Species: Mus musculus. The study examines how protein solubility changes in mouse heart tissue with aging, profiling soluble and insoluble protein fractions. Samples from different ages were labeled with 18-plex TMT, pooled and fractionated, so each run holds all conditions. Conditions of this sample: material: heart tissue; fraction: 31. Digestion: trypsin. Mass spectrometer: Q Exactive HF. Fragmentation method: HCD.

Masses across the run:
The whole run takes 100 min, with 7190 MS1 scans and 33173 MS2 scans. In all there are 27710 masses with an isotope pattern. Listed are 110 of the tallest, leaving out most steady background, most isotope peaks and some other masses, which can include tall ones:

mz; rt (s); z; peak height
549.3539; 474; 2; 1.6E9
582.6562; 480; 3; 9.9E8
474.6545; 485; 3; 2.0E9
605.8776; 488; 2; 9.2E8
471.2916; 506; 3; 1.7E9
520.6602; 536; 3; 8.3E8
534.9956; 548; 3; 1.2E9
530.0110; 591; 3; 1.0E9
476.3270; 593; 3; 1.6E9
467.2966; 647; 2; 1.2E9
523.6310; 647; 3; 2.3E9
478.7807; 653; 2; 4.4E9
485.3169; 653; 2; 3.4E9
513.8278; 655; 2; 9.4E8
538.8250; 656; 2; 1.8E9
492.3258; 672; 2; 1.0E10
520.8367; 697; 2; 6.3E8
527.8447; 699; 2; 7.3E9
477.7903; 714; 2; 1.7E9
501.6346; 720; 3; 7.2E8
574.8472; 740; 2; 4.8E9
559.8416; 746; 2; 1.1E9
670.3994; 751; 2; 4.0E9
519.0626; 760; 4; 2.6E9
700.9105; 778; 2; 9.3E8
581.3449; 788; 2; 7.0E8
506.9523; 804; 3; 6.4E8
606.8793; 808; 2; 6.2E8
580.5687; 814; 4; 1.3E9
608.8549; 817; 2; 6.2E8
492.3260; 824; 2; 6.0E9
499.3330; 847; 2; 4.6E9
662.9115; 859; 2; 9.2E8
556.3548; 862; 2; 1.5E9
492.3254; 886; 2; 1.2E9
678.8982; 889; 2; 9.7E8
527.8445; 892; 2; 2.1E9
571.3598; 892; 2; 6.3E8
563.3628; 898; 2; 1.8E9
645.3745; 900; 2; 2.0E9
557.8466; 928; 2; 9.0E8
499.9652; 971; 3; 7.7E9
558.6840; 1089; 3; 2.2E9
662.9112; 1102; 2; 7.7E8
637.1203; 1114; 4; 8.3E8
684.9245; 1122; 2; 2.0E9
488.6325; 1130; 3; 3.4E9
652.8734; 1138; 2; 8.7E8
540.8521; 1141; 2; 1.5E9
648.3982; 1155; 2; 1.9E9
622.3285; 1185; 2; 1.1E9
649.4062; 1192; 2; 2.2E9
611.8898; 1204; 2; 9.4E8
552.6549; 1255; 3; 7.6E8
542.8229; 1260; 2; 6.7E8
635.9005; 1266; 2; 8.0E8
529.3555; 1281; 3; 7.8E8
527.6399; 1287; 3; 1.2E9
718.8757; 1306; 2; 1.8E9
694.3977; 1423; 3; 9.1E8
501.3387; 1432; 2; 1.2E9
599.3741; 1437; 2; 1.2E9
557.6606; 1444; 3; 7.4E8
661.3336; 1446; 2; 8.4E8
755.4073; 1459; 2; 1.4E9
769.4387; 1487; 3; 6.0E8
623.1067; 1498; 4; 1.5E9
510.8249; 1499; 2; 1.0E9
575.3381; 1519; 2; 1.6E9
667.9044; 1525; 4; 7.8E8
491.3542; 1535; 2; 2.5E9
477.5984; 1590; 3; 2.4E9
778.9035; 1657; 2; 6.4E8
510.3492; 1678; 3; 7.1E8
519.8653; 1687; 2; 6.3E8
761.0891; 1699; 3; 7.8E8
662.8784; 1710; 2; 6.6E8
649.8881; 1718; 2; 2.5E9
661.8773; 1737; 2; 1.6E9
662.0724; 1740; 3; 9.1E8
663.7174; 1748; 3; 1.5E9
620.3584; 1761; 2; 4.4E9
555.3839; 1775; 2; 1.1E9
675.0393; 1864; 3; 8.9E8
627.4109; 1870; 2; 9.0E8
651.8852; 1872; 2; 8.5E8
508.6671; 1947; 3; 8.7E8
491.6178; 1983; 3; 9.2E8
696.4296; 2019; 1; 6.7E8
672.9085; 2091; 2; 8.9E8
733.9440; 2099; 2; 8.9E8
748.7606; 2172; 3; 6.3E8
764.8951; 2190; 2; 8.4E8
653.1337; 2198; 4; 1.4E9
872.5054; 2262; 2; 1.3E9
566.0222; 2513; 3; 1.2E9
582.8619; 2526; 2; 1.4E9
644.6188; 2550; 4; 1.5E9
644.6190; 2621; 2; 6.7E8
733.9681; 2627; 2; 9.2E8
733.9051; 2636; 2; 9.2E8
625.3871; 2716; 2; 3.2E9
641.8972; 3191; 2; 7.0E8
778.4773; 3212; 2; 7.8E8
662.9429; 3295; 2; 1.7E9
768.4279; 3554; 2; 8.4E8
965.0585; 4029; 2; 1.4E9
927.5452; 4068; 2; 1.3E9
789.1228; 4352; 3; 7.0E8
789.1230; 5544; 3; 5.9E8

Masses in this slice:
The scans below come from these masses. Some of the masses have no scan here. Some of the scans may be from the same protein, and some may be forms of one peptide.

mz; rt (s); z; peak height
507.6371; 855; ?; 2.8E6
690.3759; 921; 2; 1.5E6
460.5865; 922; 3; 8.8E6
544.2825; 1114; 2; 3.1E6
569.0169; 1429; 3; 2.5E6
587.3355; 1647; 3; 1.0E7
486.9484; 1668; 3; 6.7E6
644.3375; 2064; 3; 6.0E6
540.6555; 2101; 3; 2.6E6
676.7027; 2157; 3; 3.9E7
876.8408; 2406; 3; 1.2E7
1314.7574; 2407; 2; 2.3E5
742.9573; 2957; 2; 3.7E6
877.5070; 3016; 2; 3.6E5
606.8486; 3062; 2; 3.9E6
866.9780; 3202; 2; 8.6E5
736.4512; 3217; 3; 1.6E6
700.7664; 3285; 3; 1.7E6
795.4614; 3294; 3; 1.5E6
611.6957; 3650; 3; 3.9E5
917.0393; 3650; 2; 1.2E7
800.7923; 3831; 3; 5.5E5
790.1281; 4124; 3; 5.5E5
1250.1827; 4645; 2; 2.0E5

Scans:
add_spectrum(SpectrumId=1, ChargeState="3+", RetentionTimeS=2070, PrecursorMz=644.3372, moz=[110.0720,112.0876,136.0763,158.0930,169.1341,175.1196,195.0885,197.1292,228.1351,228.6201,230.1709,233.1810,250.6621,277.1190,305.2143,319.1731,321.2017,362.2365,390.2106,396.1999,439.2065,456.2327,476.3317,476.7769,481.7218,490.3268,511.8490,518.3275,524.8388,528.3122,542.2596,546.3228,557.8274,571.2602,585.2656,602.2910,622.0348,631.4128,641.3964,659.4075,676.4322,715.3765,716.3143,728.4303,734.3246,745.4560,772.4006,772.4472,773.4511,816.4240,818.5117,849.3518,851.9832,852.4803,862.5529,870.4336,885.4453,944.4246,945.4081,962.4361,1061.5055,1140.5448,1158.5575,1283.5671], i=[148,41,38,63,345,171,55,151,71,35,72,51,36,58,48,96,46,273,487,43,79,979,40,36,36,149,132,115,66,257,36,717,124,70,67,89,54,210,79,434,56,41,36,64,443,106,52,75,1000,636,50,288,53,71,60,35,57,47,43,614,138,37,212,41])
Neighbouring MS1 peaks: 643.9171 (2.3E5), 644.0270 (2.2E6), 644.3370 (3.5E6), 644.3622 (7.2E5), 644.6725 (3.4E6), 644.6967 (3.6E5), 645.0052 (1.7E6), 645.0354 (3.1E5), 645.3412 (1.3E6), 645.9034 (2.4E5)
What each peak is: 175.1196 y1+ | 319.1731 y3+ | 456.2327 y4+ | 228.6201 y4++ | 571.2602 y5+ | 734.3246 y6+ | 849.3518 y7+ | 962.4361 y8+ | 481.7218 y8++ | 1061.5055 y9+ | 1158.5575 y10+ | 362.2365 b1+ | 546.3228 b3+ | 659.4075 b4+ | 773.4511 b5+ | 158.0930 y1-NH3+ | 439.2065 y4-NH3+ | 716.3143 y6-H2O+ | 944.4246 y8-H2O+ | 945.4081 y8-NH3+ | 1140.5448 y10-H2O+ | 528.3122 b3-H2O+ | 641.3964 b4-H2O+ | 870.4336 b14-NH3++ | 518.3275 a3+ | 631.4128 a4+ | 745.4560 a5+ | 169.1341 internal-PV-CO | 195.0885 internal-HG | 197.1292 internal-PV | 228.1351 internal-LN | 110.0720 imm. H | 112.0876 imm. R-NH3 | 136.0763 imm. Y | 305.2143 tag ion
Candidates, best first:
1) (tmtpro)-GPSLNPVLDYDHGSR (confidence 99%)

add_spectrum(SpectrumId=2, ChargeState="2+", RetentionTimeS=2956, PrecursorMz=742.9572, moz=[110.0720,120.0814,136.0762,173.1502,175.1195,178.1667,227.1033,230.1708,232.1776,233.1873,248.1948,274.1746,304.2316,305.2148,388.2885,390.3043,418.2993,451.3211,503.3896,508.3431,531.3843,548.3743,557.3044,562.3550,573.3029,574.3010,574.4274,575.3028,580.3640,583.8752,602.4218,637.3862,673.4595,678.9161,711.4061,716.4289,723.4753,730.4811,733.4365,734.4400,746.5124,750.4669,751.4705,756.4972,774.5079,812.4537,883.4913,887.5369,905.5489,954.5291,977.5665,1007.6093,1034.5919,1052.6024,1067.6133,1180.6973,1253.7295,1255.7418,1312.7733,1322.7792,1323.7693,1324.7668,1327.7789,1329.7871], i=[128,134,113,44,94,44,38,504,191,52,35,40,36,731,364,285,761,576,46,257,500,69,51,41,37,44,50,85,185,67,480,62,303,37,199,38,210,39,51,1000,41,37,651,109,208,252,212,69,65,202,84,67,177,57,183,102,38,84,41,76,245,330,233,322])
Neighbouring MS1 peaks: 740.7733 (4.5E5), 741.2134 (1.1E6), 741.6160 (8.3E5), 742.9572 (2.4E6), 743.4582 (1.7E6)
What each peak is: 451.3211 y1+ | 580.3640 y2+ | 711.4061 y3+ | 812.4537 y4+ | 883.4913 y5+ | 954.5291 y6+ | 1067.6133 y7+ | 418.2993 b1+ | 531.3843 b2+ | 602.4218 b3+ | 673.4595 b4+ | 774.5079 b5+ | 905.5489 b6+ | 1034.5919 b7+ | 562.3550 y2-H2O+ | 756.4972 b5-H2O+ | 887.5369 b6-H2O+ | 390.3043 a1+ | 503.3896 a2+ | 574.4274 a3+ | 746.5124 a5+ | 734.4400 precursor-NH3++ | 305.2148 tag ion
Candidates, best first:
1) (tmtpro)-LLAATMEK(tmtpro) (confidence 99%)

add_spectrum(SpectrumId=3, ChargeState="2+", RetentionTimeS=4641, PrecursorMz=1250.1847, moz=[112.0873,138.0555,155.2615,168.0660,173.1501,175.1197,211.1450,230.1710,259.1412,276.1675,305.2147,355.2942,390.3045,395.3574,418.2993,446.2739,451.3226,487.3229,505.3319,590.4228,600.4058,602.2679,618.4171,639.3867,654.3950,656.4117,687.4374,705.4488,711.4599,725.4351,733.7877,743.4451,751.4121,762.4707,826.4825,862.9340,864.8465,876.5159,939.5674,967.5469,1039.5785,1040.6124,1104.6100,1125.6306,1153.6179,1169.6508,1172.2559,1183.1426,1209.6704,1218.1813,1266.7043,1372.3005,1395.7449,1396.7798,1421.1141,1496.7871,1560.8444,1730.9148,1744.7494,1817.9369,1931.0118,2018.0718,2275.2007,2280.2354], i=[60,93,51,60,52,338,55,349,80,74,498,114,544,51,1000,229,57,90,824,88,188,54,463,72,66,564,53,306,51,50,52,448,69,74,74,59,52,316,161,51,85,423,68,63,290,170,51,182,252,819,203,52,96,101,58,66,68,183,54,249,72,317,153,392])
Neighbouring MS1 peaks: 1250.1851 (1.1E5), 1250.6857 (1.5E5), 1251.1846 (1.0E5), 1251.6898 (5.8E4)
What each peak is: 175.1197 y1+ | 276.1675 y2+ | 446.2739 y4+ | 656.4117 y6+ | 743.4451 y7+ | 1104.6100 y10+ | 418.2993 b1+ | 505.3319 b2+ | 618.4171 b3+ | 705.4488 b4+ | 762.4707 b5+ | 876.5159 b6+ | 1039.5785 b7+ | 1153.6179 b8+ | 1266.7043 b9+ | 1395.7449 b10+ | 1496.7871 b11+ | 259.1412 y2-NH3+ | 639.3867 y6-NH3+ | 725.4351 y7-H2O+ | 826.4825 y8-CH4SO+ | 939.5674 y9-CH4SO+ | 1040.6124 y10-CH4SO+ | 1169.6508 y11-CH4SO+ | 1396.7798 y13-CH4SO+ | 1730.9148 y16-CH4SO+ | 1817.9369 y17-CH4SO+ | 2018.0718 y19-CH4SO+ | 487.3229 b2-H2O+ | 600.4058 b3-H2O+ | 687.4374 b4-H2O+ | 390.3045 a1+ | 590.4228 a3+ | 1125.6306 a8+ | 1218.1813 precursor-CH4SO++ | 211.1450 internal-PL | 112.0873 imm. R-NH3 | 305.2147 tag ion
Candidates, best first:
1) (tmtpro)-LSISGNYNLETLM(ox)SPLGITR (confidence 99%)

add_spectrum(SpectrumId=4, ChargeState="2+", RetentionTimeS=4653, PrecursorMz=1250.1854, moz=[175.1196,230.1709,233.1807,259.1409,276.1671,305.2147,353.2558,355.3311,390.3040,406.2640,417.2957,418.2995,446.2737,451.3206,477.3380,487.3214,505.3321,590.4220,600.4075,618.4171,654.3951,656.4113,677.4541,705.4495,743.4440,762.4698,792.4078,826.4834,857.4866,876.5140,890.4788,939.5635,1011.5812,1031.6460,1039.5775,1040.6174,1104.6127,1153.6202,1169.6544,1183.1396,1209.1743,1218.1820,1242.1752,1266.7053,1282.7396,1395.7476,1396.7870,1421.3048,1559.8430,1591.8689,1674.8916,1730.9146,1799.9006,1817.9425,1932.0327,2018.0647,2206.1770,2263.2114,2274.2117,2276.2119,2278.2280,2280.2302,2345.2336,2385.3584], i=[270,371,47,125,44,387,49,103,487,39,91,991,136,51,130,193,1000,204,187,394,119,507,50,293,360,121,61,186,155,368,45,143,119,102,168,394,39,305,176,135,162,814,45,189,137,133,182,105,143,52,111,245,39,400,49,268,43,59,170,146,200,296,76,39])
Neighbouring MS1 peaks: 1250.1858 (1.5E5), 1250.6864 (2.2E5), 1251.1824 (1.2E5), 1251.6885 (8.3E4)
The same precursor as scan 3 and at about the same time. The peaks in common include that scan's b9+, b10+, y1+, y2+, y4+, y6+, y7+ and y10+.
What each peak is: 175.1196 y1+ | 276.1671 y2+ | 446.2737 y4+ | 656.4113 y6+ | 743.4440 y7+ | 890.4788 y8+ | 1104.6127 y10+ | 418.2995 b1+ | 505.3321 b2+ | 618.4171 b3+ | 705.4495 b4+ | 762.4698 b5+ | 876.5140 b6+ | 1039.5775 b7+ | 1153.6202 b8+ | 1266.7053 b9+ | 1395.7476 b10+ | 259.1409 y2-NH3+ | 826.4834 y8-CH4SO+ | 939.5635 y9-CH4SO+ | 1040.6174 y10-CH4SO+ | 1169.6544 y11-CH4SO+ | 1282.7396 y12-CH4SO+ | 1396.7870 y13-CH4SO+ | 1559.8430 y14-CH4SO+ | 1730.9146 y16-CH4SO+ | 1817.9425 y17-CH4SO+ | 2018.0647 y19-CH4SO+ | 487.3214 b2-H2O+ | 600.4075 b3-H2O+ | 1591.8689 b12-H2O+ | 2206.1770 b18-H2O+ | 390.3040 a1+ | 477.3380 a2+ | 590.4220 a3+ | 677.4541 a4+ | 1011.5812 a7+ | 1218.1820 precursor-CH4SO++ | 305.2147 tag ion
Candidates, best first:
1) (tmtpro)-LSISGNYNLETLM(ox)SPLGITR (confidence 99%)

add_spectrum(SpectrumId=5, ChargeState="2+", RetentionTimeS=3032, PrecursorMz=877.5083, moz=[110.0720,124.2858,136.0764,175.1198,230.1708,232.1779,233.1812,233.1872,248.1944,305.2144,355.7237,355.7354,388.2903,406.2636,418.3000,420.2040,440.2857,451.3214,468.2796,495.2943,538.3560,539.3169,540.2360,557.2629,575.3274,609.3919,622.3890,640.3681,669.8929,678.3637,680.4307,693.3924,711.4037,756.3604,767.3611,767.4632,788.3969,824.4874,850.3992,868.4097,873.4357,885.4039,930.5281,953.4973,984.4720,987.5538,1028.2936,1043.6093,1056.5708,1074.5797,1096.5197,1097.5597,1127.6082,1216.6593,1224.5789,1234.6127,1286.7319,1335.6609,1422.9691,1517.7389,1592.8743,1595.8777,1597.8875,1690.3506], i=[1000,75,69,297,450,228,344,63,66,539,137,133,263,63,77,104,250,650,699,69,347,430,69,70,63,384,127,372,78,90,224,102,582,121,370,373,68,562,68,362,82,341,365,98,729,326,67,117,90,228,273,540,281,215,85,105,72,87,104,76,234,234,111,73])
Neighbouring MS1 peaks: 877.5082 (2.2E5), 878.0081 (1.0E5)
What each peak is: 451.3214 y1+ | 538.3560 y2+ | 609.3919 y3+ | 680.4307 y4+ | 767.4632 y5+ | 930.5281 y6+ | 1043.6093 y7+ | 1286.7319 y10+ | 468.2796 b1+ | 539.3169 b2+ | 640.3681 b3+ | 711.4037 b4+ | 824.4874 b5+ | 987.5538 b6+ | 1074.5797 b7+ | 1216.6593 b9+ | 693.3924 b4-H2O+ | 1056.5708 b7-H2O+ | 1127.6082 b8-H2O+ | 440.2857 a1+ | 136.0764 imm. Y | 305.2144 tag ion
Candidates, best first:
1) (tmtpro)-YATALYSAASK(tmtpro) (confidence 99%)

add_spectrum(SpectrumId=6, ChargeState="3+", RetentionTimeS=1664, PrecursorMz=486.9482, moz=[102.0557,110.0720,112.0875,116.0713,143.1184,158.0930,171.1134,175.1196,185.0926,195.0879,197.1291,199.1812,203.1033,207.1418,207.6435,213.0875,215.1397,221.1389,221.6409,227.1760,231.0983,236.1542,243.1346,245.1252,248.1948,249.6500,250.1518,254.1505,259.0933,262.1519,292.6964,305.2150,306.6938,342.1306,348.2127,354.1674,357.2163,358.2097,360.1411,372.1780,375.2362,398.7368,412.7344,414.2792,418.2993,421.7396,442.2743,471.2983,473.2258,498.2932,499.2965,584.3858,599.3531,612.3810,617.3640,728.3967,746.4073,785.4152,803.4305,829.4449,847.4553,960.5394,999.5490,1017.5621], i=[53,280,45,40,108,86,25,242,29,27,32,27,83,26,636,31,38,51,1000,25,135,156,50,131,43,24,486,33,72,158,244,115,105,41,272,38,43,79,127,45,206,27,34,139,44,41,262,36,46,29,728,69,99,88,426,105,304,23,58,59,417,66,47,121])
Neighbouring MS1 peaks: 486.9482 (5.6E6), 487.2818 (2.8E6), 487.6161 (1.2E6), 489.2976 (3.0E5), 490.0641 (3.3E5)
What each peak is: 175.1196 y1+ | 262.1519 y2+ | 375.2362 y3+ | 617.3640 y5+ | 746.4073 y6+ | 847.4553 y7+ | 960.5394 y8+ | 1017.5621 y9+ | 442.2743 b1+ | 221.6409 b1++ | 499.2965 b2+ | 250.1518 b2++ | 612.3810 b3+ | 306.6938 b3++ | 357.2163 b4++ | 421.7396 b5++ | 158.0930 y1-NH3+ | 245.1252 y2-NH3+ | 358.2097 y3-NH3+ | 728.3967 y6-H2O+ | 829.4449 y7-H2O+ | 999.5490 y9-H2O+ | 348.2127 b4-H2O++ | 412.7344 b5-H2O++ | 414.2792 a1+ | 471.2983 a2+ | 584.3858 a3+ | 143.1184 internal-GL-CO | 171.1134 internal-GL | 197.1291 internal-LT-H2O | 199.1812 internal-LL-CO | 203.1033 internal-TE-CO | 213.0875 internal-TE-H2O | 215.1397 internal-LT | 227.1760 internal-LL | 231.0983 internal-TE | 243.1346 internal-EL | 259.0933 internal-EE | 342.1306 internal-TEE-H2O | 354.1674 internal-EEL-H2O | 360.1411 internal-TEE | 372.1780 internal-EEL | 473.2258 internal-LTEE | 102.0557 imm. E | 110.0720 imm. H | 112.0875 imm. R-NH3 | 305.2150 tag ion
Candidates, best first:
1) (tmtpro)-HGLTEELLSR (confidence 99%)

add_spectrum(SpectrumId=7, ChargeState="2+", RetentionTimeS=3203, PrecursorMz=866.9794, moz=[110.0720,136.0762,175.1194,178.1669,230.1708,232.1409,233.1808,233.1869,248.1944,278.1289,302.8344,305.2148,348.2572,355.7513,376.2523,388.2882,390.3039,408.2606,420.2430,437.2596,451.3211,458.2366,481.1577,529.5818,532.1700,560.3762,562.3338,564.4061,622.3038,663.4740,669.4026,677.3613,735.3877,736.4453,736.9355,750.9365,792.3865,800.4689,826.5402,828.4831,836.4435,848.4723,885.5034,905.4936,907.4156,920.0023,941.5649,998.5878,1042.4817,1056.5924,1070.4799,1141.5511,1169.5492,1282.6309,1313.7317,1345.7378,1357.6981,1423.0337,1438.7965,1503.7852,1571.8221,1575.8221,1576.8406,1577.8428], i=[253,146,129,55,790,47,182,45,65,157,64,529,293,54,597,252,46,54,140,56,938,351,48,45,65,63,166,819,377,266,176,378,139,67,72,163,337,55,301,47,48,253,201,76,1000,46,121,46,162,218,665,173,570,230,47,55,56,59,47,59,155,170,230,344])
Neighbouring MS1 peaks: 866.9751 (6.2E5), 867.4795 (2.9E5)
What each peak is: 451.3211 y1+ | 564.4061 y2+ | 663.4740 y3+ | 826.5402 y4+ | 941.5649 y5+ | 1056.5924 y6+ | 1357.6981 y8+ | 376.2523 b1+ | 562.3338 b2+ | 677.3613 b3+ | 792.3865 b4+ | 907.4156 b5+ | 1070.4799 b6+ | 1169.5492 b7+ | 1282.6309 b8+ | 348.2572 a1+ | 1042.4817 a6+ | 1141.5511 a7+ | 532.1700 internal-WDDD | 136.0762 imm. Y | 305.2148 tag ion
Candidates, best first:
1) (tmtpro)-AWDDDYVLK(tmtpro) (confidence 99%)

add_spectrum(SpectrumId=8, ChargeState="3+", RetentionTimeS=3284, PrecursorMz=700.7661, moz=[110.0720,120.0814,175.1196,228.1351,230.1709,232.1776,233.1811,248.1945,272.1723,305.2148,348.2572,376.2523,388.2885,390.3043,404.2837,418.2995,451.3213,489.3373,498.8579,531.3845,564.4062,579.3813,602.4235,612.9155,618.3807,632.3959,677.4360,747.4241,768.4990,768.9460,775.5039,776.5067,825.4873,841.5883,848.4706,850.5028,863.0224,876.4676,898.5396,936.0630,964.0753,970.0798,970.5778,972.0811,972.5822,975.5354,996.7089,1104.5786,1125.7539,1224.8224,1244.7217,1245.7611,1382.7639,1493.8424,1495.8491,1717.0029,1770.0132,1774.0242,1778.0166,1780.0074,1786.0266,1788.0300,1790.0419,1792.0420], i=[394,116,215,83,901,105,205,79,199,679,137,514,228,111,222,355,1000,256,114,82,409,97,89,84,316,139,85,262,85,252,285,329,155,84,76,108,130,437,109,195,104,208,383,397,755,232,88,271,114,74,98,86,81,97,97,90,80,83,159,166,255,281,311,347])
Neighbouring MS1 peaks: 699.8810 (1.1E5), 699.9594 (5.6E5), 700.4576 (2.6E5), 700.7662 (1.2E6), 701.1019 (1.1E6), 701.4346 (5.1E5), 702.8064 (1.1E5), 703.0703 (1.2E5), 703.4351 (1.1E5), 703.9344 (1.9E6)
What each peak is: 451.3213 y1+ | 564.4062 y2+ | 996.7089 y3+ | 498.8579 y3++ | 1125.7539 y4+ | 1224.8224 y5+ | 612.9155 y5++ | 677.4360 y6++ | 863.0224 y9++ | 376.2523 b1+ | 489.3373 b2+ | 618.3807 b3+ | 747.4241 b4+ | 876.4676 b5+ | 975.5354 b6+ | 1104.5786 b7+ | 768.9460 b8++ | 825.4873 b9++ | 348.2572 a1+ | 848.4706 a5+ | 305.2148 tag ion
Candidates, best first:
1) (tmtpro)-ALEEEVEK(tmtpro)LK(tmtpro) (confidence 99%)

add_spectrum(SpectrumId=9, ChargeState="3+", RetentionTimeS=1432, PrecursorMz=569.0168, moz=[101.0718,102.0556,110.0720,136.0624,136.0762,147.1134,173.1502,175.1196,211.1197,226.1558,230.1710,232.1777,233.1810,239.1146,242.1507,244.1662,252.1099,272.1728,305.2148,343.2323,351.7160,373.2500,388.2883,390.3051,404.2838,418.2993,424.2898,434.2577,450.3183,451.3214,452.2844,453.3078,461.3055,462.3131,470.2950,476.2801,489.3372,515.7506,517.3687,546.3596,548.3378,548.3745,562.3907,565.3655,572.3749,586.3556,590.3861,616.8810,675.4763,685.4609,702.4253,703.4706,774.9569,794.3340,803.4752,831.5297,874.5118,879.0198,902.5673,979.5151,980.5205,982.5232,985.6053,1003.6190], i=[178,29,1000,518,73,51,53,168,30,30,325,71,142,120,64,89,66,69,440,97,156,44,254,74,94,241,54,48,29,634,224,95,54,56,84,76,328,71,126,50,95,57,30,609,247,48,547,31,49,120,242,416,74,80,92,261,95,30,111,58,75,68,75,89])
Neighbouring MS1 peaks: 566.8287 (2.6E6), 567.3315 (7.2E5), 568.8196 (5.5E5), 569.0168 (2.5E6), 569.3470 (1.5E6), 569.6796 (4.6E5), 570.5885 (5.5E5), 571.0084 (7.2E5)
What each peak is: 451.3214 y1+ | 565.3655 y2+ | 702.4253 y3+ | 351.7160 y3++ | 803.4752 y4+ | 874.5118 y5+ | 418.2993 b1+ | 489.3372 b2+ | 590.3861 b3+ | 703.4706 b4+ | 831.5297 b5+ | 902.5673 b6+ | 1003.6190 b7+ | 548.3378 y2-NH3+ | 572.3749 b3-H2O+ | 685.4609 b4-H2O+ | 985.6053 b7-H2O+ | 390.3051 a1+ | 562.3907 a3+ | 675.4763 a4+ | 211.1197 internal-TH-CO | 239.1146 internal-TH | 242.1507 internal-LQ | 252.1099 internal-HN | 101.0718 imm. Q | 110.0720 imm. H | 305.2148 tag ion
Candidates, best first:
1) (tmtpro)-LATLQATHNK(tmtpro) (confidence 99%)

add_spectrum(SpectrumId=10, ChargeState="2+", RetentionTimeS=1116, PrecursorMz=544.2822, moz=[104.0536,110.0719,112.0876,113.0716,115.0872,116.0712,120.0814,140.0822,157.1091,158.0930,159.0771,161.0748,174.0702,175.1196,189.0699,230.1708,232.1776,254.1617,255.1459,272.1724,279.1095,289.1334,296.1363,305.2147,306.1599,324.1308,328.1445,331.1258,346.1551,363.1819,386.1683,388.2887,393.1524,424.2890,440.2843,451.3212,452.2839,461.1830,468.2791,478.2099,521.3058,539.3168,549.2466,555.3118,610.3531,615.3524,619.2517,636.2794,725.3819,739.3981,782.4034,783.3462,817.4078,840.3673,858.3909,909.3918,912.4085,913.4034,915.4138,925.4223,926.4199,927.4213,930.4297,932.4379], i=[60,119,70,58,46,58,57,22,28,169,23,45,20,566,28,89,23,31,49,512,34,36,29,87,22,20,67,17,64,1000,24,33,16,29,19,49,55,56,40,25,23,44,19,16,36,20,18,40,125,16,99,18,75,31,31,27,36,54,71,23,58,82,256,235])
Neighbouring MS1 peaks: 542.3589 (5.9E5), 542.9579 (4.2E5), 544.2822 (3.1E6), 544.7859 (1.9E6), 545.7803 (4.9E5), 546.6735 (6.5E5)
What each peak is: 175.1196 y1+ | 306.1599 y2+ | 363.1819 y3+ | 478.2099 y4+ | 549.2466 y5+ | 636.2794 y6+ | 452.2839 b1+ | 539.3168 b2+ | 610.3531 b3+ | 725.3819 b4+ | 782.4034 b5+ | 157.1091 y1-H2O+ | 158.0930 y1-NH3+ | 289.1334 y2-NH3+ | 346.1551 y3-NH3+ | 461.1830 y4-NH3+ | 619.2517 y6-NH3+ | 521.3058 b2-H2O+ | 424.2890 a1+ | 159.0771 internal-SA | 161.0748 internal-GM-CO | 189.0699 internal-GM | 331.1258 internal-SADG | 104.0536 imm. M | 112.0876 imm. R-NH3 | 120.0814 imm. F | 305.2147 tag ion
Candidates, best first:
1) (tmtpro)-FSADGMR (confidence 99%)

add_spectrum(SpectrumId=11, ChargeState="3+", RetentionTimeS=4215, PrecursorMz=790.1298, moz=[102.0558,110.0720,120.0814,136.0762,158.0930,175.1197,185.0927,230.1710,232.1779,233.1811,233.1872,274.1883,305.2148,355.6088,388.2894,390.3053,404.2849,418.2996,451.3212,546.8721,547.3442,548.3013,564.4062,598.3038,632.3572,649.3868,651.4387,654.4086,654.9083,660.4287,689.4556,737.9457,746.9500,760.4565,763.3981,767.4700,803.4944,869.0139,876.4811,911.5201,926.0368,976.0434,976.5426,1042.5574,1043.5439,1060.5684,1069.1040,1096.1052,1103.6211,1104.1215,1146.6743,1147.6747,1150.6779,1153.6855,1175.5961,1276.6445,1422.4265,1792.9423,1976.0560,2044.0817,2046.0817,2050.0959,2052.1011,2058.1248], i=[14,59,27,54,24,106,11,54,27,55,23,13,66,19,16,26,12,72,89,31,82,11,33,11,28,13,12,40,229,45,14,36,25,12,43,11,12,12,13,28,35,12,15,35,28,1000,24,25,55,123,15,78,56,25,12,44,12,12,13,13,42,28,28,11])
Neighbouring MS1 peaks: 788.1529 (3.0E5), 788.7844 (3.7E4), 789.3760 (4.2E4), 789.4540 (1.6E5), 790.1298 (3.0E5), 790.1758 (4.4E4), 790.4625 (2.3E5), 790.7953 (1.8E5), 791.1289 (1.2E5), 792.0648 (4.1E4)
What each peak is: 175.1197 y1+ | 274.1883 y2+ | 632.3572 y6+ | 763.3981 y7+ | 876.4811 y8+ | 1060.5684 y10+ | 1175.5961 y11+ | 1276.6445 y12+ | 911.5201 y14++ | 976.0434 y15++ | 418.2996 b1+ | 547.3442 b2+ | 660.4287 b3+ | 546.8721 b4++ | 654.9083 b6++ | 746.9500 b8++ | 803.4944 b9++ | 869.0139 b10++ | 926.0368 b12++ | 158.0930 y1-NH3+ | 1042.5574 y10-H2O+ | 1043.5439 y10-NH3+ | 737.9457 b8-H2O++ | 390.3053 a1+ | 185.0927 internal-PS | 649.3868 internal-K(tmtpro)TD | 102.0558 imm. E | 305.2148 tag ion | 976.5426 y15++ M+1
Candidates, best first:
1) (tmtpro)-LEIK(tmtpro)TDPSIMGGMIVR (confidence 99%)

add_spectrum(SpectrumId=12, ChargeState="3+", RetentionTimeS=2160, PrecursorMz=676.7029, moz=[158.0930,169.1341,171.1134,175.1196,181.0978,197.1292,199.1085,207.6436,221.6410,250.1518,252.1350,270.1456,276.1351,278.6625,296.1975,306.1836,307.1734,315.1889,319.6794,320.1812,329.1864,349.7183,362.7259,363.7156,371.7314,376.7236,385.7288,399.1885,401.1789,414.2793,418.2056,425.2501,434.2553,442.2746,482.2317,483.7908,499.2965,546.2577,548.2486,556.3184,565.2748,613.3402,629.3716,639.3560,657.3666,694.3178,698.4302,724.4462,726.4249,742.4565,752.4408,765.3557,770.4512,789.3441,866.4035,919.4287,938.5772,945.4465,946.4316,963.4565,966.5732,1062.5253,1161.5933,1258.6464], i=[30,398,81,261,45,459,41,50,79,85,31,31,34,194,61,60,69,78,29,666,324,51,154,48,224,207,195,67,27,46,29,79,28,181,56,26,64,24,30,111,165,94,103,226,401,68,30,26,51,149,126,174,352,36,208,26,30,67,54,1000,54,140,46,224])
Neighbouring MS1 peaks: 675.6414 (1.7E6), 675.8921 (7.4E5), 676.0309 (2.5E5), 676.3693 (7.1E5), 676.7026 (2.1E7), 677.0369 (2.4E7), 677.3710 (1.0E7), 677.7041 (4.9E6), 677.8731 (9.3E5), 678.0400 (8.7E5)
What each peak is: 175.1196 y1+ | 418.2056 y3+ | 565.2748 y4+ | 694.3178 y5+ | 765.3557 y6+ | 866.4035 y7+ | 963.4565 y8+ | 482.2317 y8++ | 1062.5253 y9+ | 1161.5933 y10+ | 1258.6464 y11+ | 442.2746 b1+ | 221.6410 b1++ | 499.2965 b2+ | 250.1518 b2++ | 556.3184 b3+ | 278.6625 b3++ | 657.3666 b4+ | 329.1864 b4++ | 770.4512 b5+ | 385.7288 b5++ | 434.2553 b6++ | 966.5732 b7+ | 483.7908 b7++ | 158.0930 y1-NH3+ | 401.1789 y3-NH3+ | 548.2486 y4-NH3+ | 945.4465 y8-H2O+ | 946.4316 y8-NH3+ | 639.3560 b4-H2O+ | 320.1812 b4-H2O++ | 752.4408 b5-H2O+ | 376.7236 b5-H2O++ | 425.2501 b6-H2O++ | 414.2793 a1+ | 629.3716 a4+ | 742.4565 a5+ | 938.5772 a7+ | 169.1341 internal-PV-CO | 171.1134 internal-PT-CO | 181.0978 internal-PT-H2O | 197.1292 internal-PV | 199.1085 internal-PT | 252.1350 internal-PTA-H2O | 270.1456 internal-PTA | 276.1351 internal-FQ | 296.1975 internal-PVV | 399.1885 internal-PTAE | 546.2577 internal-PTAEF
Candidates, best first:
1) (tmtpro)-HGGTIPVVPTAEFQDR (confidence 99%)

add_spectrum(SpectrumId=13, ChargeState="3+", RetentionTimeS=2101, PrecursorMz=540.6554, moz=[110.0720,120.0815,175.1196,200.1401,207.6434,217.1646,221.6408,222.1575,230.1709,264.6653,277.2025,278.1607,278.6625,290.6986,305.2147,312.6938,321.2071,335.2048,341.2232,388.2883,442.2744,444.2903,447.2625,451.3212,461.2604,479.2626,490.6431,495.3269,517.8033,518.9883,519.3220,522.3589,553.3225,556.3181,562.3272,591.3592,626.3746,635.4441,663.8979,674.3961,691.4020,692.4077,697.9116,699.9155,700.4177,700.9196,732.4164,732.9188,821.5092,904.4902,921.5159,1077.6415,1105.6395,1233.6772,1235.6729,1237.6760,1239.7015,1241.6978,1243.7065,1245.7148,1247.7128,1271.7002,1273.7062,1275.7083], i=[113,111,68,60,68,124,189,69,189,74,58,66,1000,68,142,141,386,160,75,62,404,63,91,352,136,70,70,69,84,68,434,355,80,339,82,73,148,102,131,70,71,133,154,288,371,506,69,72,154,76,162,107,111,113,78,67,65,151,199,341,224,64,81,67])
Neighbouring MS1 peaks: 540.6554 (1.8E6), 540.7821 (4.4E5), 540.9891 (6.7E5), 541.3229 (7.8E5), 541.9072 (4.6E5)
What each peak is: 451.3212 y1+ | 522.3589 y2+ | 635.4441 y3+ | 447.2625 y5-H2O++ | 591.3592 b2-NH3+ | 692.4077 b3-NH3+ | 921.5159 b5-CH4SO+ | 1105.6395 b7-CH4SO+ | 519.3220 precursor-CH4SO+++ | 120.0815 imm. F | 305.2147 tag ion
Candidates, best first:
1) (tmtpro)-RFTM(ox)ELAK(tmtpro) (confidence 90%)

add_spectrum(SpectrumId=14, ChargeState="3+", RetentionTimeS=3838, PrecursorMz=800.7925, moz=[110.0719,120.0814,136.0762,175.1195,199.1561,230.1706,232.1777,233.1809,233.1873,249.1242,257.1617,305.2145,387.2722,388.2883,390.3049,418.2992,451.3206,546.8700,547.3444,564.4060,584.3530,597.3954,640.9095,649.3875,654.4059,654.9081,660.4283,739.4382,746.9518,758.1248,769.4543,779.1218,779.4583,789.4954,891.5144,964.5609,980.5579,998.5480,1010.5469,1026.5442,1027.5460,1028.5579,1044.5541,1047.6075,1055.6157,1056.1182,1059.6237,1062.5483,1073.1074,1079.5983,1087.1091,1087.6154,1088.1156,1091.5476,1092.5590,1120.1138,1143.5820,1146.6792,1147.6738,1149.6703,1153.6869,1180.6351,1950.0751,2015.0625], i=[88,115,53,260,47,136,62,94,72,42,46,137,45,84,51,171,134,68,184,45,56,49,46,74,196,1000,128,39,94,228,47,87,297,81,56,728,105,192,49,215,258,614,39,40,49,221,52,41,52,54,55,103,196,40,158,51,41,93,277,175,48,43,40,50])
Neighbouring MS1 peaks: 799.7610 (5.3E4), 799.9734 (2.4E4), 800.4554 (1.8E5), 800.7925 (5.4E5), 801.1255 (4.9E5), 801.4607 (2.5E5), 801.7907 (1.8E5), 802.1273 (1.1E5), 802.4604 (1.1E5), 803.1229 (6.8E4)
Compared with scan 11, the neutral mass is about 31.99 Da heavier. Shared peaks include that scan's b1+, b2+, b3+, b4++, b6++, b8++ and y1+. Shifted by that mass: scan 11's y10+ to 1092.5590.
What each peak is: 175.1195 y1+ | 387.2722 y3+ | 1092.5590 y10+ | 418.2992 b1+ | 547.3444 b2+ | 660.4283 b3+ | 546.8700 b4++ | 597.3954 b5++ | 654.9081 b6++ | 746.9518 b8++ | 257.1617 y2-NH3+ | 584.3530 y6-CH4SO+ | 1028.5579 y10-CH4SO+ | 1143.5820 y11-CH4SO+ | 998.5480 b13-H2O++ | 390.3049 a1+ | 779.4583 precursor-CH4SO+++ | 649.3875 internal-K(tmtpro)TD | 305.2145 tag ion
Candidates, best first:
1) (tmtpro)-LEIK(tmtpro)TDPSIM(ox)GGM(ox)IVR (confidence 99%)

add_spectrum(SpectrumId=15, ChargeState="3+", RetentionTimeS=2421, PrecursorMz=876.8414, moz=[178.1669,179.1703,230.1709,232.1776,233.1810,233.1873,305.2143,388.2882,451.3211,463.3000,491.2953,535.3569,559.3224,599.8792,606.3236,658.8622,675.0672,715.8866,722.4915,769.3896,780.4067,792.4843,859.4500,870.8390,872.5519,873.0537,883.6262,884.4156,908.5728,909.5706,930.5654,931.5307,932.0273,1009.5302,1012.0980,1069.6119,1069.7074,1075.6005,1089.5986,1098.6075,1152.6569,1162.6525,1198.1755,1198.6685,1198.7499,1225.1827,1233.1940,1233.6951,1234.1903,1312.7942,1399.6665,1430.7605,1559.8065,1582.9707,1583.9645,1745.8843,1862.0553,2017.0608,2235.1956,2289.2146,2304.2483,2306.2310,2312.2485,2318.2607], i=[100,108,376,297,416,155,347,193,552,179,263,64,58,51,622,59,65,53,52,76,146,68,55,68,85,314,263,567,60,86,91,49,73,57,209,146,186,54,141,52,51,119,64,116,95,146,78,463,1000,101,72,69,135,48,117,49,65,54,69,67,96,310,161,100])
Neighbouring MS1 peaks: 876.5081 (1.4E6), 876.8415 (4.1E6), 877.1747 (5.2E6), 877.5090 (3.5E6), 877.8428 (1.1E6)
What each peak is: 451.3211 y1+ | 883.6262 y2+ | 1069.7074 y3+ | 535.3569 y3++ | 1198.7499 y4+ | 599.8792 y4++ | 1312.7942 y5+ | 873.0537 y6++ | 930.5654 y7++ | 1012.0980 y8++ | 675.0672 y8+++ | 1069.6119 y9++ | 491.2953 b1+ | 606.3236 b2+ | 769.3896 b3+ | 884.4156 b4+ | 658.8622 b5++ | 1430.7605 b6+ | 715.8866 b6++ | 1559.8065 b7+ | 780.4067 b7++ | 1745.8843 b8+ | 1089.5986 b9++ | 463.3000 a1+ | 870.8390 precursor-H2O+++ | 305.2143 tag ion
Candidates, best first:
1) (tmtpro)-WDYDK(tmtpro)NEWK(tmtpro)K(tmtpro) (confidence 99%)

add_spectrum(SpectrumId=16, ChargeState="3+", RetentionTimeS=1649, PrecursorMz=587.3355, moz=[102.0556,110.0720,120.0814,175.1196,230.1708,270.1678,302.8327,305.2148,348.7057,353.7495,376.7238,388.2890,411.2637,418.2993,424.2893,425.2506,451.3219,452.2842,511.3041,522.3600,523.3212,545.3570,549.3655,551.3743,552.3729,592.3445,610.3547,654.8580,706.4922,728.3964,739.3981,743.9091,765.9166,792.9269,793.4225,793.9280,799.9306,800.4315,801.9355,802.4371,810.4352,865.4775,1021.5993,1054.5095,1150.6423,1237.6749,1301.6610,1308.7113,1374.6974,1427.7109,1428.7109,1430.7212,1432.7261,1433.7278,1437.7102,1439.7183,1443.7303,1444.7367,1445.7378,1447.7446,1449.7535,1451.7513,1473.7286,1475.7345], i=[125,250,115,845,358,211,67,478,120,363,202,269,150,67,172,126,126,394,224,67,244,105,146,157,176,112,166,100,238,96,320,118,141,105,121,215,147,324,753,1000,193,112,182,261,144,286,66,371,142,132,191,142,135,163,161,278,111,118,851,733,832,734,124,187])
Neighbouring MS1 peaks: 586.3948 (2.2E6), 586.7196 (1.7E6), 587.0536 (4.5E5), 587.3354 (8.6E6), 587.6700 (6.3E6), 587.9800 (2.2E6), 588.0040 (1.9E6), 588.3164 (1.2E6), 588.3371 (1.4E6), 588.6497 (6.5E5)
What each peak is: 175.1196 y1+ | 706.4922 y3+ | 353.7495 y3++ | 411.2637 y4++ | 1021.5993 y6+ | 511.3041 y6++ | 1150.6423 y7+ | 1237.6749 y8+ | 1308.7113 y9+ | 654.8580 y9++ | 452.2842 b1+ | 523.3212 b2+ | 610.3547 b3+ | 739.3981 b4+ | 810.4352 b5+ | 1054.5095 b7+ | 743.9091 b8++ | 592.3445 b3-H2O+ | 424.2893 a1+ | 102.0556 imm. E | 120.0814 imm. F | 305.2148 tag ion
Candidates, best first:
1) (tmtpro)-FASEAEDK(tmtpro)VR (confidence 99%)

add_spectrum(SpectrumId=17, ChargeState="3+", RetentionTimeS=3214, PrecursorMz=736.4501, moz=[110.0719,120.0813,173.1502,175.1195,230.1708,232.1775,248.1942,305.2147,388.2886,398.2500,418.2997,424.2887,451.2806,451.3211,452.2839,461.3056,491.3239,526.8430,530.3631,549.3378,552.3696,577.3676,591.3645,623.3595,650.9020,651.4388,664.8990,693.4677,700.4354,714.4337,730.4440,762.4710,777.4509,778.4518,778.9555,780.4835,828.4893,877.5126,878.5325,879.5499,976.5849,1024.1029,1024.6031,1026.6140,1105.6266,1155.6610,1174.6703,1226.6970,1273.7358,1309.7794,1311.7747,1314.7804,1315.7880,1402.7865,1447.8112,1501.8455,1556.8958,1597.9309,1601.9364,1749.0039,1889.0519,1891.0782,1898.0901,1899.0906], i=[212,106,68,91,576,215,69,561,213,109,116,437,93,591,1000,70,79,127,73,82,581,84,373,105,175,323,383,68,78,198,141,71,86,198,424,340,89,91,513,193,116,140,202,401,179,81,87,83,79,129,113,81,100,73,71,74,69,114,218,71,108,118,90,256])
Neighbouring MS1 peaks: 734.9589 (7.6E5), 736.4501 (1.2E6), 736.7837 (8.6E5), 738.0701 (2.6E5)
What each peak is: 451.3211 y1+ | 552.3696 y2+ | 651.4388 y3+ | 780.4835 y4+ | 879.5499 y5+ | 1026.6140 y6+ | 1155.6610 y7+ | 1226.6970 y8+ | 878.5325 y10++ | 452.2839 b1+ | 549.3378 b2+ | 491.3239 b3++ | 526.8430 b4++ | 591.3645 b5++ | 664.8990 b6++ | 714.4337 b7++ | 1556.8958 b8+ | 778.9555 b8++ | 828.4893 b9++ | 762.4710 y4-H2O+ | 1311.7747 b6-NH3+ | 424.2887 a1+ | 730.4440 precursor-H2O+++ | 530.3631 internal-PK(tmtpro) | 877.5126 internal-PK(tmtpro)AEF | 976.5849 internal-PK(tmtpro)AEFV | 120.0813 imm. F | 305.2147 tag ion
Candidates, best first:
1) (tmtpro)-FPK(tmtpro)AEFVEVTK(tmtpro) (confidence 99%)

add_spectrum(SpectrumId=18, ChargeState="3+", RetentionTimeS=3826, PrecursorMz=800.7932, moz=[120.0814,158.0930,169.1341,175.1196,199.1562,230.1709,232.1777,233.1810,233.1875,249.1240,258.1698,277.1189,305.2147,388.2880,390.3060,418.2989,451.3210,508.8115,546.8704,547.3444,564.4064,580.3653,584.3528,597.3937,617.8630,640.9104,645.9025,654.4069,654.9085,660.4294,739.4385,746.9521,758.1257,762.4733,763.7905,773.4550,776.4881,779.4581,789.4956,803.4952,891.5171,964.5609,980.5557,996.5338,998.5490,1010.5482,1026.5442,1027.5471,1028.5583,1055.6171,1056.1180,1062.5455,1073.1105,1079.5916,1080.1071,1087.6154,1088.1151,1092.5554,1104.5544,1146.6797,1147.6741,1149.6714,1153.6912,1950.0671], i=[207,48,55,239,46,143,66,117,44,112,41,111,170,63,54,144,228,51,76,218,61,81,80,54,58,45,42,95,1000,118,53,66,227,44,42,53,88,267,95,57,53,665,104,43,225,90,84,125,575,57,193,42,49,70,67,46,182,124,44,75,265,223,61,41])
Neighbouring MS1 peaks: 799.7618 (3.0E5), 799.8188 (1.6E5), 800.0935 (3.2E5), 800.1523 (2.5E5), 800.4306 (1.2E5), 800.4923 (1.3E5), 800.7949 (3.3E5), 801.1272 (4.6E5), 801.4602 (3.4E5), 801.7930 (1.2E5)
Same precursor as scan 14 and at about the same time. Recurring here: that scan's b2+, b3+, b4++, b5++, b6++, b8++, y1+ and y10+.
What each peak is: 175.1196 y1+ | 1092.5554 y10+ | 418.2989 b1+ | 547.3444 b2+ | 660.4294 b3+ | 546.8704 b4++ | 597.3937 b5++ | 654.9085 b6++ | 746.9521 b8++ | 803.4952 b9++ | 158.0930 y1-NH3+ | 584.3528 y6-CH4SO+ | 1028.5583 y10-CH4SO+ | 645.9025 b6-H2O++ | 998.5490 b13-H2O++ | 390.3060 a1+ | 779.4581 precursor-CH4SO+++ | 762.4733 internal-IK(tmtpro)TD | 776.4881 internal-EIK(tmtpro)T | 305.2147 tag ion
Candidates, best first:
1) (tmtpro)-LEIK(tmtpro)TDPSIM(ox)GGM(ox)IVR (confidence 99%)

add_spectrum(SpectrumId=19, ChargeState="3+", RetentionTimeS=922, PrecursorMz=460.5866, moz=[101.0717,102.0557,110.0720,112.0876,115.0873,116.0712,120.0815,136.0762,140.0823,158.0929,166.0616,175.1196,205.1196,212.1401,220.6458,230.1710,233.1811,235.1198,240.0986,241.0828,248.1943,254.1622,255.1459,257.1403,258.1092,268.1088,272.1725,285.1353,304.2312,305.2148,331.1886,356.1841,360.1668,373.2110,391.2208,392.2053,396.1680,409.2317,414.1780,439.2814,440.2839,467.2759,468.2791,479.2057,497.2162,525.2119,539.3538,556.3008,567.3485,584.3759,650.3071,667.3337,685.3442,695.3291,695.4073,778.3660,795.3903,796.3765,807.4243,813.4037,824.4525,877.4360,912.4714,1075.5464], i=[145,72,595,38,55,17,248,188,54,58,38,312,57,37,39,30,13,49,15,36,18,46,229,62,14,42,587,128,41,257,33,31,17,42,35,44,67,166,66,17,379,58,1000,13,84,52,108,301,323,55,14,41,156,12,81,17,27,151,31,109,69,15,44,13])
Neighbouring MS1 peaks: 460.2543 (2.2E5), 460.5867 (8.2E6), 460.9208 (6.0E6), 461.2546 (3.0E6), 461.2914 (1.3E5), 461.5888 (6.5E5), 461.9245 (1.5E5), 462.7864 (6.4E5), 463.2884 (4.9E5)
What each peak is: 175.1196 y1+ | 272.1725 y2+ | 409.2317 y3+ | 205.1196 y3++ | 556.3008 y4+ | 685.3442 y5+ | 813.4037 y6+ | 912.4714 y7+ | 468.2791 b1+ | 567.3485 b2+ | 695.4073 b3+ | 824.4525 b4+ | 158.0929 y1-NH3+ | 254.1622 y2-H2O+ | 255.1459 y2-NH3+ | 391.2208 y3-H2O+ | 392.2053 y3-NH3+ | 667.3337 y5-H2O+ | 795.3903 y6-H2O+ | 796.3765 y6-NH3+ | 807.4243 b4-NH3+ | 440.2839 a1+ | 539.3538 a2+ | 235.1198 internal-HP | 240.0986 internal-QE-H2O | 257.1403 internal-FH-CO | 258.1092 internal-QE | 285.1353 internal-FH | 396.1680 internal-EFH-H2O | 414.1780 internal-EFH | 101.0717 imm. Q | 102.0557 imm. E | 110.0720 imm. H | 112.0876 imm. R-NH3 | 120.0815 imm. F | 136.0762 imm. Y | 305.2148 tag ion
Candidates, best first:
1) (tmtpro)-YVQEFHPR (confidence 99%)

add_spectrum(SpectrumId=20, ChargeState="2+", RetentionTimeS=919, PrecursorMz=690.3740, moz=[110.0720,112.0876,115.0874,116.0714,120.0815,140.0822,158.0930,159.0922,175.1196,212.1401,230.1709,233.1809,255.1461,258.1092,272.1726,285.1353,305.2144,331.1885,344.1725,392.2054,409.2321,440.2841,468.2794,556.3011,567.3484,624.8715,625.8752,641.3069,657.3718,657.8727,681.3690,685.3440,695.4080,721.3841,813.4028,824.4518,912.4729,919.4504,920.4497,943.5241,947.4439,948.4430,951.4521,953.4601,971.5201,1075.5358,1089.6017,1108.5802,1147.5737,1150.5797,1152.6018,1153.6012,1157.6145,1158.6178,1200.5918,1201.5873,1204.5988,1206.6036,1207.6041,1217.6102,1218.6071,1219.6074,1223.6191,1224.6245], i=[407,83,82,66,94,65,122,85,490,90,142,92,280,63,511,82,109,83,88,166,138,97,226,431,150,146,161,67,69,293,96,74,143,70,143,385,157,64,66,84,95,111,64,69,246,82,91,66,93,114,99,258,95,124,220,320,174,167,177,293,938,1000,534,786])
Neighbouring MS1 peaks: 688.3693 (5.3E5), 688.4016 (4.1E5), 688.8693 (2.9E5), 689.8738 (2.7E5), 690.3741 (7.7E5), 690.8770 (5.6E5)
The same neutral mass as scan 19, at another charge and at about the same time. The peaks in common include that scan's b4+, y1+, y2+, y3+, y4+, y5+, y6+ and y7+.
What each peak is: 175.1196 y1+ | 272.1726 y2+ | 409.2321 y3+ | 556.3011 y4+ | 685.3440 y5+ | 813.4028 y6+ | 912.4729 y7+ | 468.2794 b1+ | 567.3484 b2+ | 695.4080 b3+ | 824.4518 b4+ | 971.5201 b5+ | 1108.5802 b6+ | 158.0930 y1-NH3+ | 255.1461 y2-NH3+ | 392.2054 y3-NH3+ | 440.2841 a1+ | 943.5241 a5+ | 681.3690 precursor-H2O++ | 110.0720 imm. H | 112.0876 imm. R-NH3 | 120.0815 imm. F | 305.2144 tag ion
Candidates, best first:
1) (tmtpro)-YVQEFHPR (confidence 99%)

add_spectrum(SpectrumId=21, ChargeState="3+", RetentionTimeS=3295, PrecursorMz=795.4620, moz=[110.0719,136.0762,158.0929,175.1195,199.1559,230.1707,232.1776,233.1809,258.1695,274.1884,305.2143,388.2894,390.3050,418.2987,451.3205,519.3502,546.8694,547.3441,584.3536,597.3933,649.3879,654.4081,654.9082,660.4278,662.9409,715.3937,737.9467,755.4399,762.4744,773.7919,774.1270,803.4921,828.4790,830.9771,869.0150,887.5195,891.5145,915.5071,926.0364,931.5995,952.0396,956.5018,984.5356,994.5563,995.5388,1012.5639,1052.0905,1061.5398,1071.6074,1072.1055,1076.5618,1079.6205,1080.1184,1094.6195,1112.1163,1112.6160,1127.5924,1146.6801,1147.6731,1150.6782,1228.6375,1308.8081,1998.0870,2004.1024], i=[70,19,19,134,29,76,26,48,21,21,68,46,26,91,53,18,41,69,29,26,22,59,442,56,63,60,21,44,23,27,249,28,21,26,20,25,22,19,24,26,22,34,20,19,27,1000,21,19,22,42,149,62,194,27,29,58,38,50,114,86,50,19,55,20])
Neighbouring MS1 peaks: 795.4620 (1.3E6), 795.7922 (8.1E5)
Relative to scan 14, this peptide measures about 15.99 Da lighter. Shared peaks include scan 14's b1+, b2+, b3+, b4++, b5++, b6++ and y1+. Shifted by that mass: that scan's y10+ to 1076.5618.
What each peak is: 175.1195 y1+ | 274.1884 y2+ | 1076.5618 y10+ | 418.2987 b1+ | 547.3441 b2+ | 660.4278 b3+ | 546.8694 b4++ | 597.3933 b5++ | 1308.8081 b6+ | 654.9082 b6++ | 803.4921 b9++ | 869.0150 b10++ | 926.0364 b12++ | 1998.0870 b13+ | 158.0929 y1-NH3+ | 584.3536 y6-CH4SO+ | 715.3937 y7-CH4SO+ | 828.4790 y8-CH4SO+ | 915.5071 y9-CH4SO+ | 1012.5639 y10-CH4SO+ | 1127.5924 y11-CH4SO+ | 1228.6375 y12-CH4SO+ | 737.9467 b8-H2O++ | 390.3050 a1+ | 519.3502 a2+ | 774.1270 precursor-CH4SO+++ | 649.3879 internal-K(tmtpro)TD | 762.4744 internal-IK(tmtpro)TD | 305.2143 tag ion
Candidates, best first:
1) (tmtpro)-LEIK(tmtpro)TDPSIMGGM(ox)IVR (confidence 90%)
2) (tmtpro)-LEIK(tmtpro)TDPSIM(ox)GGMIVR (confidence 5%)
Positional isomers that this scan does not fully resolve.

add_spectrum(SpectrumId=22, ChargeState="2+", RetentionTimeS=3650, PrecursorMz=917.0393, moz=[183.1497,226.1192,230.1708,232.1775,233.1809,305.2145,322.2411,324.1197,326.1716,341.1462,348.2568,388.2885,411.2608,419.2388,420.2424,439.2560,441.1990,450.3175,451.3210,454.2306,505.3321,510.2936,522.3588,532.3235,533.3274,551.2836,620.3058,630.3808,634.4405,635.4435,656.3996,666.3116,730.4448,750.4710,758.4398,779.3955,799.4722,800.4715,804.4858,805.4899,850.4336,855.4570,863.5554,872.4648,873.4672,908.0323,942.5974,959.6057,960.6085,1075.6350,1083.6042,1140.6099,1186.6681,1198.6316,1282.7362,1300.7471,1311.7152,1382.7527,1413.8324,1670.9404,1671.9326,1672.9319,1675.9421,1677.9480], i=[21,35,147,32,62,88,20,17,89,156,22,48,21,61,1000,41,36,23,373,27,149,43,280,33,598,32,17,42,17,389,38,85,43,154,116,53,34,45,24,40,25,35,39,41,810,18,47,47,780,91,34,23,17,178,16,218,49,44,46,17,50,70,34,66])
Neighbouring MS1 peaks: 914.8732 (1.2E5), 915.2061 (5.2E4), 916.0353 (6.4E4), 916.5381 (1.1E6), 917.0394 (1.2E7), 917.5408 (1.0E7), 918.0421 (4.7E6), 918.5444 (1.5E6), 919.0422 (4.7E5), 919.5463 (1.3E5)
What each peak is: 451.3210 y1+ | 522.3588 y2+ | 635.4435 y3+ | 750.4710 y4+ | 863.5554 y5+ | 960.6085 y6+ | 1075.6350 y7+ | 1300.7471 y9+ | 1413.8324 y10+ | 420.2424 b1+ | 533.3274 b2+ | 630.3808 b3+ | 758.4398 b4+ | 873.4672 b5+ | 1083.6042 b7+ | 1198.6316 b8+ | 1311.7152 b9+ | 1382.7527 b10+ | 942.5974 y6-H2O+ | 1186.6681 y8-NH3+ | 1282.7362 y9-H2O+ | 855.4570 b5-H2O+ | 505.3321 a2+ | 730.4448 a4+ | 908.0323 precursor-H2O++ | 226.1192 internal-PQ | 326.1716 internal-DPL | 341.1462 internal-PQD | 439.2560 internal-PLDL | 441.1990 internal-DPLD | 454.2306 internal-LPQD | 510.2936 internal-PLDLA | 551.2836 internal-PQDPL | 666.3116 internal-PQDPLD | 305.2145 tag ion
Candidates, best first:
1) (tmtpro)-DLPQDPLDLAK(tmtpro) (confidence 99%)

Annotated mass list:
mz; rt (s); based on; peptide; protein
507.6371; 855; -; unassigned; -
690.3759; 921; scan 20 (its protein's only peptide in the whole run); (tmtpro)-YVQEFHPR; Sco2 (rests on one peptide)
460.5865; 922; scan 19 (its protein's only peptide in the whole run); (tmtpro)-YVQEFHPR; Sco2 (rests on one peptide)
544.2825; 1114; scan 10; (tmtpro)-FSADGMR; Lars1
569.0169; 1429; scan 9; (tmtpro)-LATLQATHNK(tmtpro); Optn
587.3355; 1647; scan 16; (tmtpro)-FASEAEDK(tmtpro)VR; Lars1
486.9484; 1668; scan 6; (tmtpro)-HGLTEELLSR; Hectd1
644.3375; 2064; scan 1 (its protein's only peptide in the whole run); (tmtpro)-GPSLNPVLDYDHGSR; Matr3 (rests on one peptide)
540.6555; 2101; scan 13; (tmtpro)-RFTM(ox)ELAK(tmtpro); Glud1
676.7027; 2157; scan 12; (tmtpro)-HGGTIPVVPTAEFQDR; Glud1
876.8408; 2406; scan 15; (tmtpro)-WDYDK(tmtpro)NEWK(tmtpro)K(tmtpro); Cox4i1
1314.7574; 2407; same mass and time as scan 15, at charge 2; (tmtpro)-WDYDK(tmtpro)NEWK(tmtpro)K(tmtpro); Cox4i1
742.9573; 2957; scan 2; (tmtpro)-LLAATMEK(tmtpro); Hectd1
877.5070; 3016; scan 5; (tmtpro)-YATALYSAASK(tmtpro); Atp5po
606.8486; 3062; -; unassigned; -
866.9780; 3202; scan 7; (tmtpro)-AWDDDYVLK(tmtpro); Hectd1
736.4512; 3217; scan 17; (tmtpro)-FPK(tmtpro)AEFVEVTK(tmtpro); ALB of Bos taurus, a contaminant
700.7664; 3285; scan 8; (tmtpro)-ALEEEVEK(tmtpro)LK(tmtpro); Optn
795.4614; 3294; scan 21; (tmtpro)-LEIK(tmtpro)TDPSIMGGM(ox)IVR (site uncertain); Atp5po
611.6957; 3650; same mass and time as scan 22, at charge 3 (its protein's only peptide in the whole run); (tmtpro)-DLPQDPLDLAK(tmtpro); Ecsit (rests on one peptide)
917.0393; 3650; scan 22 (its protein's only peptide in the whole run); (tmtpro)-DLPQDPLDLAK(tmtpro); Ecsit (rests on one peptide)
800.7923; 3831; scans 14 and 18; (tmtpro)-LEIK(tmtpro)TDPSIM(ox)GGM(ox)IVR; Atp5po
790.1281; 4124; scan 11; (tmtpro)-LEIK(tmtpro)TDPSIMGGMIVR; Atp5po
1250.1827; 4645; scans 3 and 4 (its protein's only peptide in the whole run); (tmtpro)-LSISGNYNLETLM(ox)SPLGITR; Serpina1e (rests on one peptide)

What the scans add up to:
- Scans 2, 6 and 7: 3 peptides of E3 ubiquitin-protein ligase HECTD1 (Hectd1, Q69ZR2). These scans cover residues 230-239, 1765-1773 and 2606-2613 of its 2618 residues.
- Scans 5, 11, 14, 18 and 21: 2 peptides of ATP synthase peripheral stalk subunit OSCP, mitochondrial (Atp5po, Q9DB20). These scans cover residues 41-51 and 173-188 of its 213 residues.
- Scans 8 and 9: 2 peptides of Optineurin (Optn, Q8K3K8). These scans cover residues 134-143 and 389-398 of its 584 residues.
- Scans 10 and 16: 2 peptides of Leucine--tRNA ligase, cytoplasmic (Lars1, Q8BMJ2). These scans cover residues 736-742 and 1042-1051 of its 1178 residues.
- Scans 12 and 13: 2 peptides of Glutamate dehydrogenase 1, mitochondrial (Glud1, P26443). These scans cover residues 204-211 and 481-496 of its 558 residues.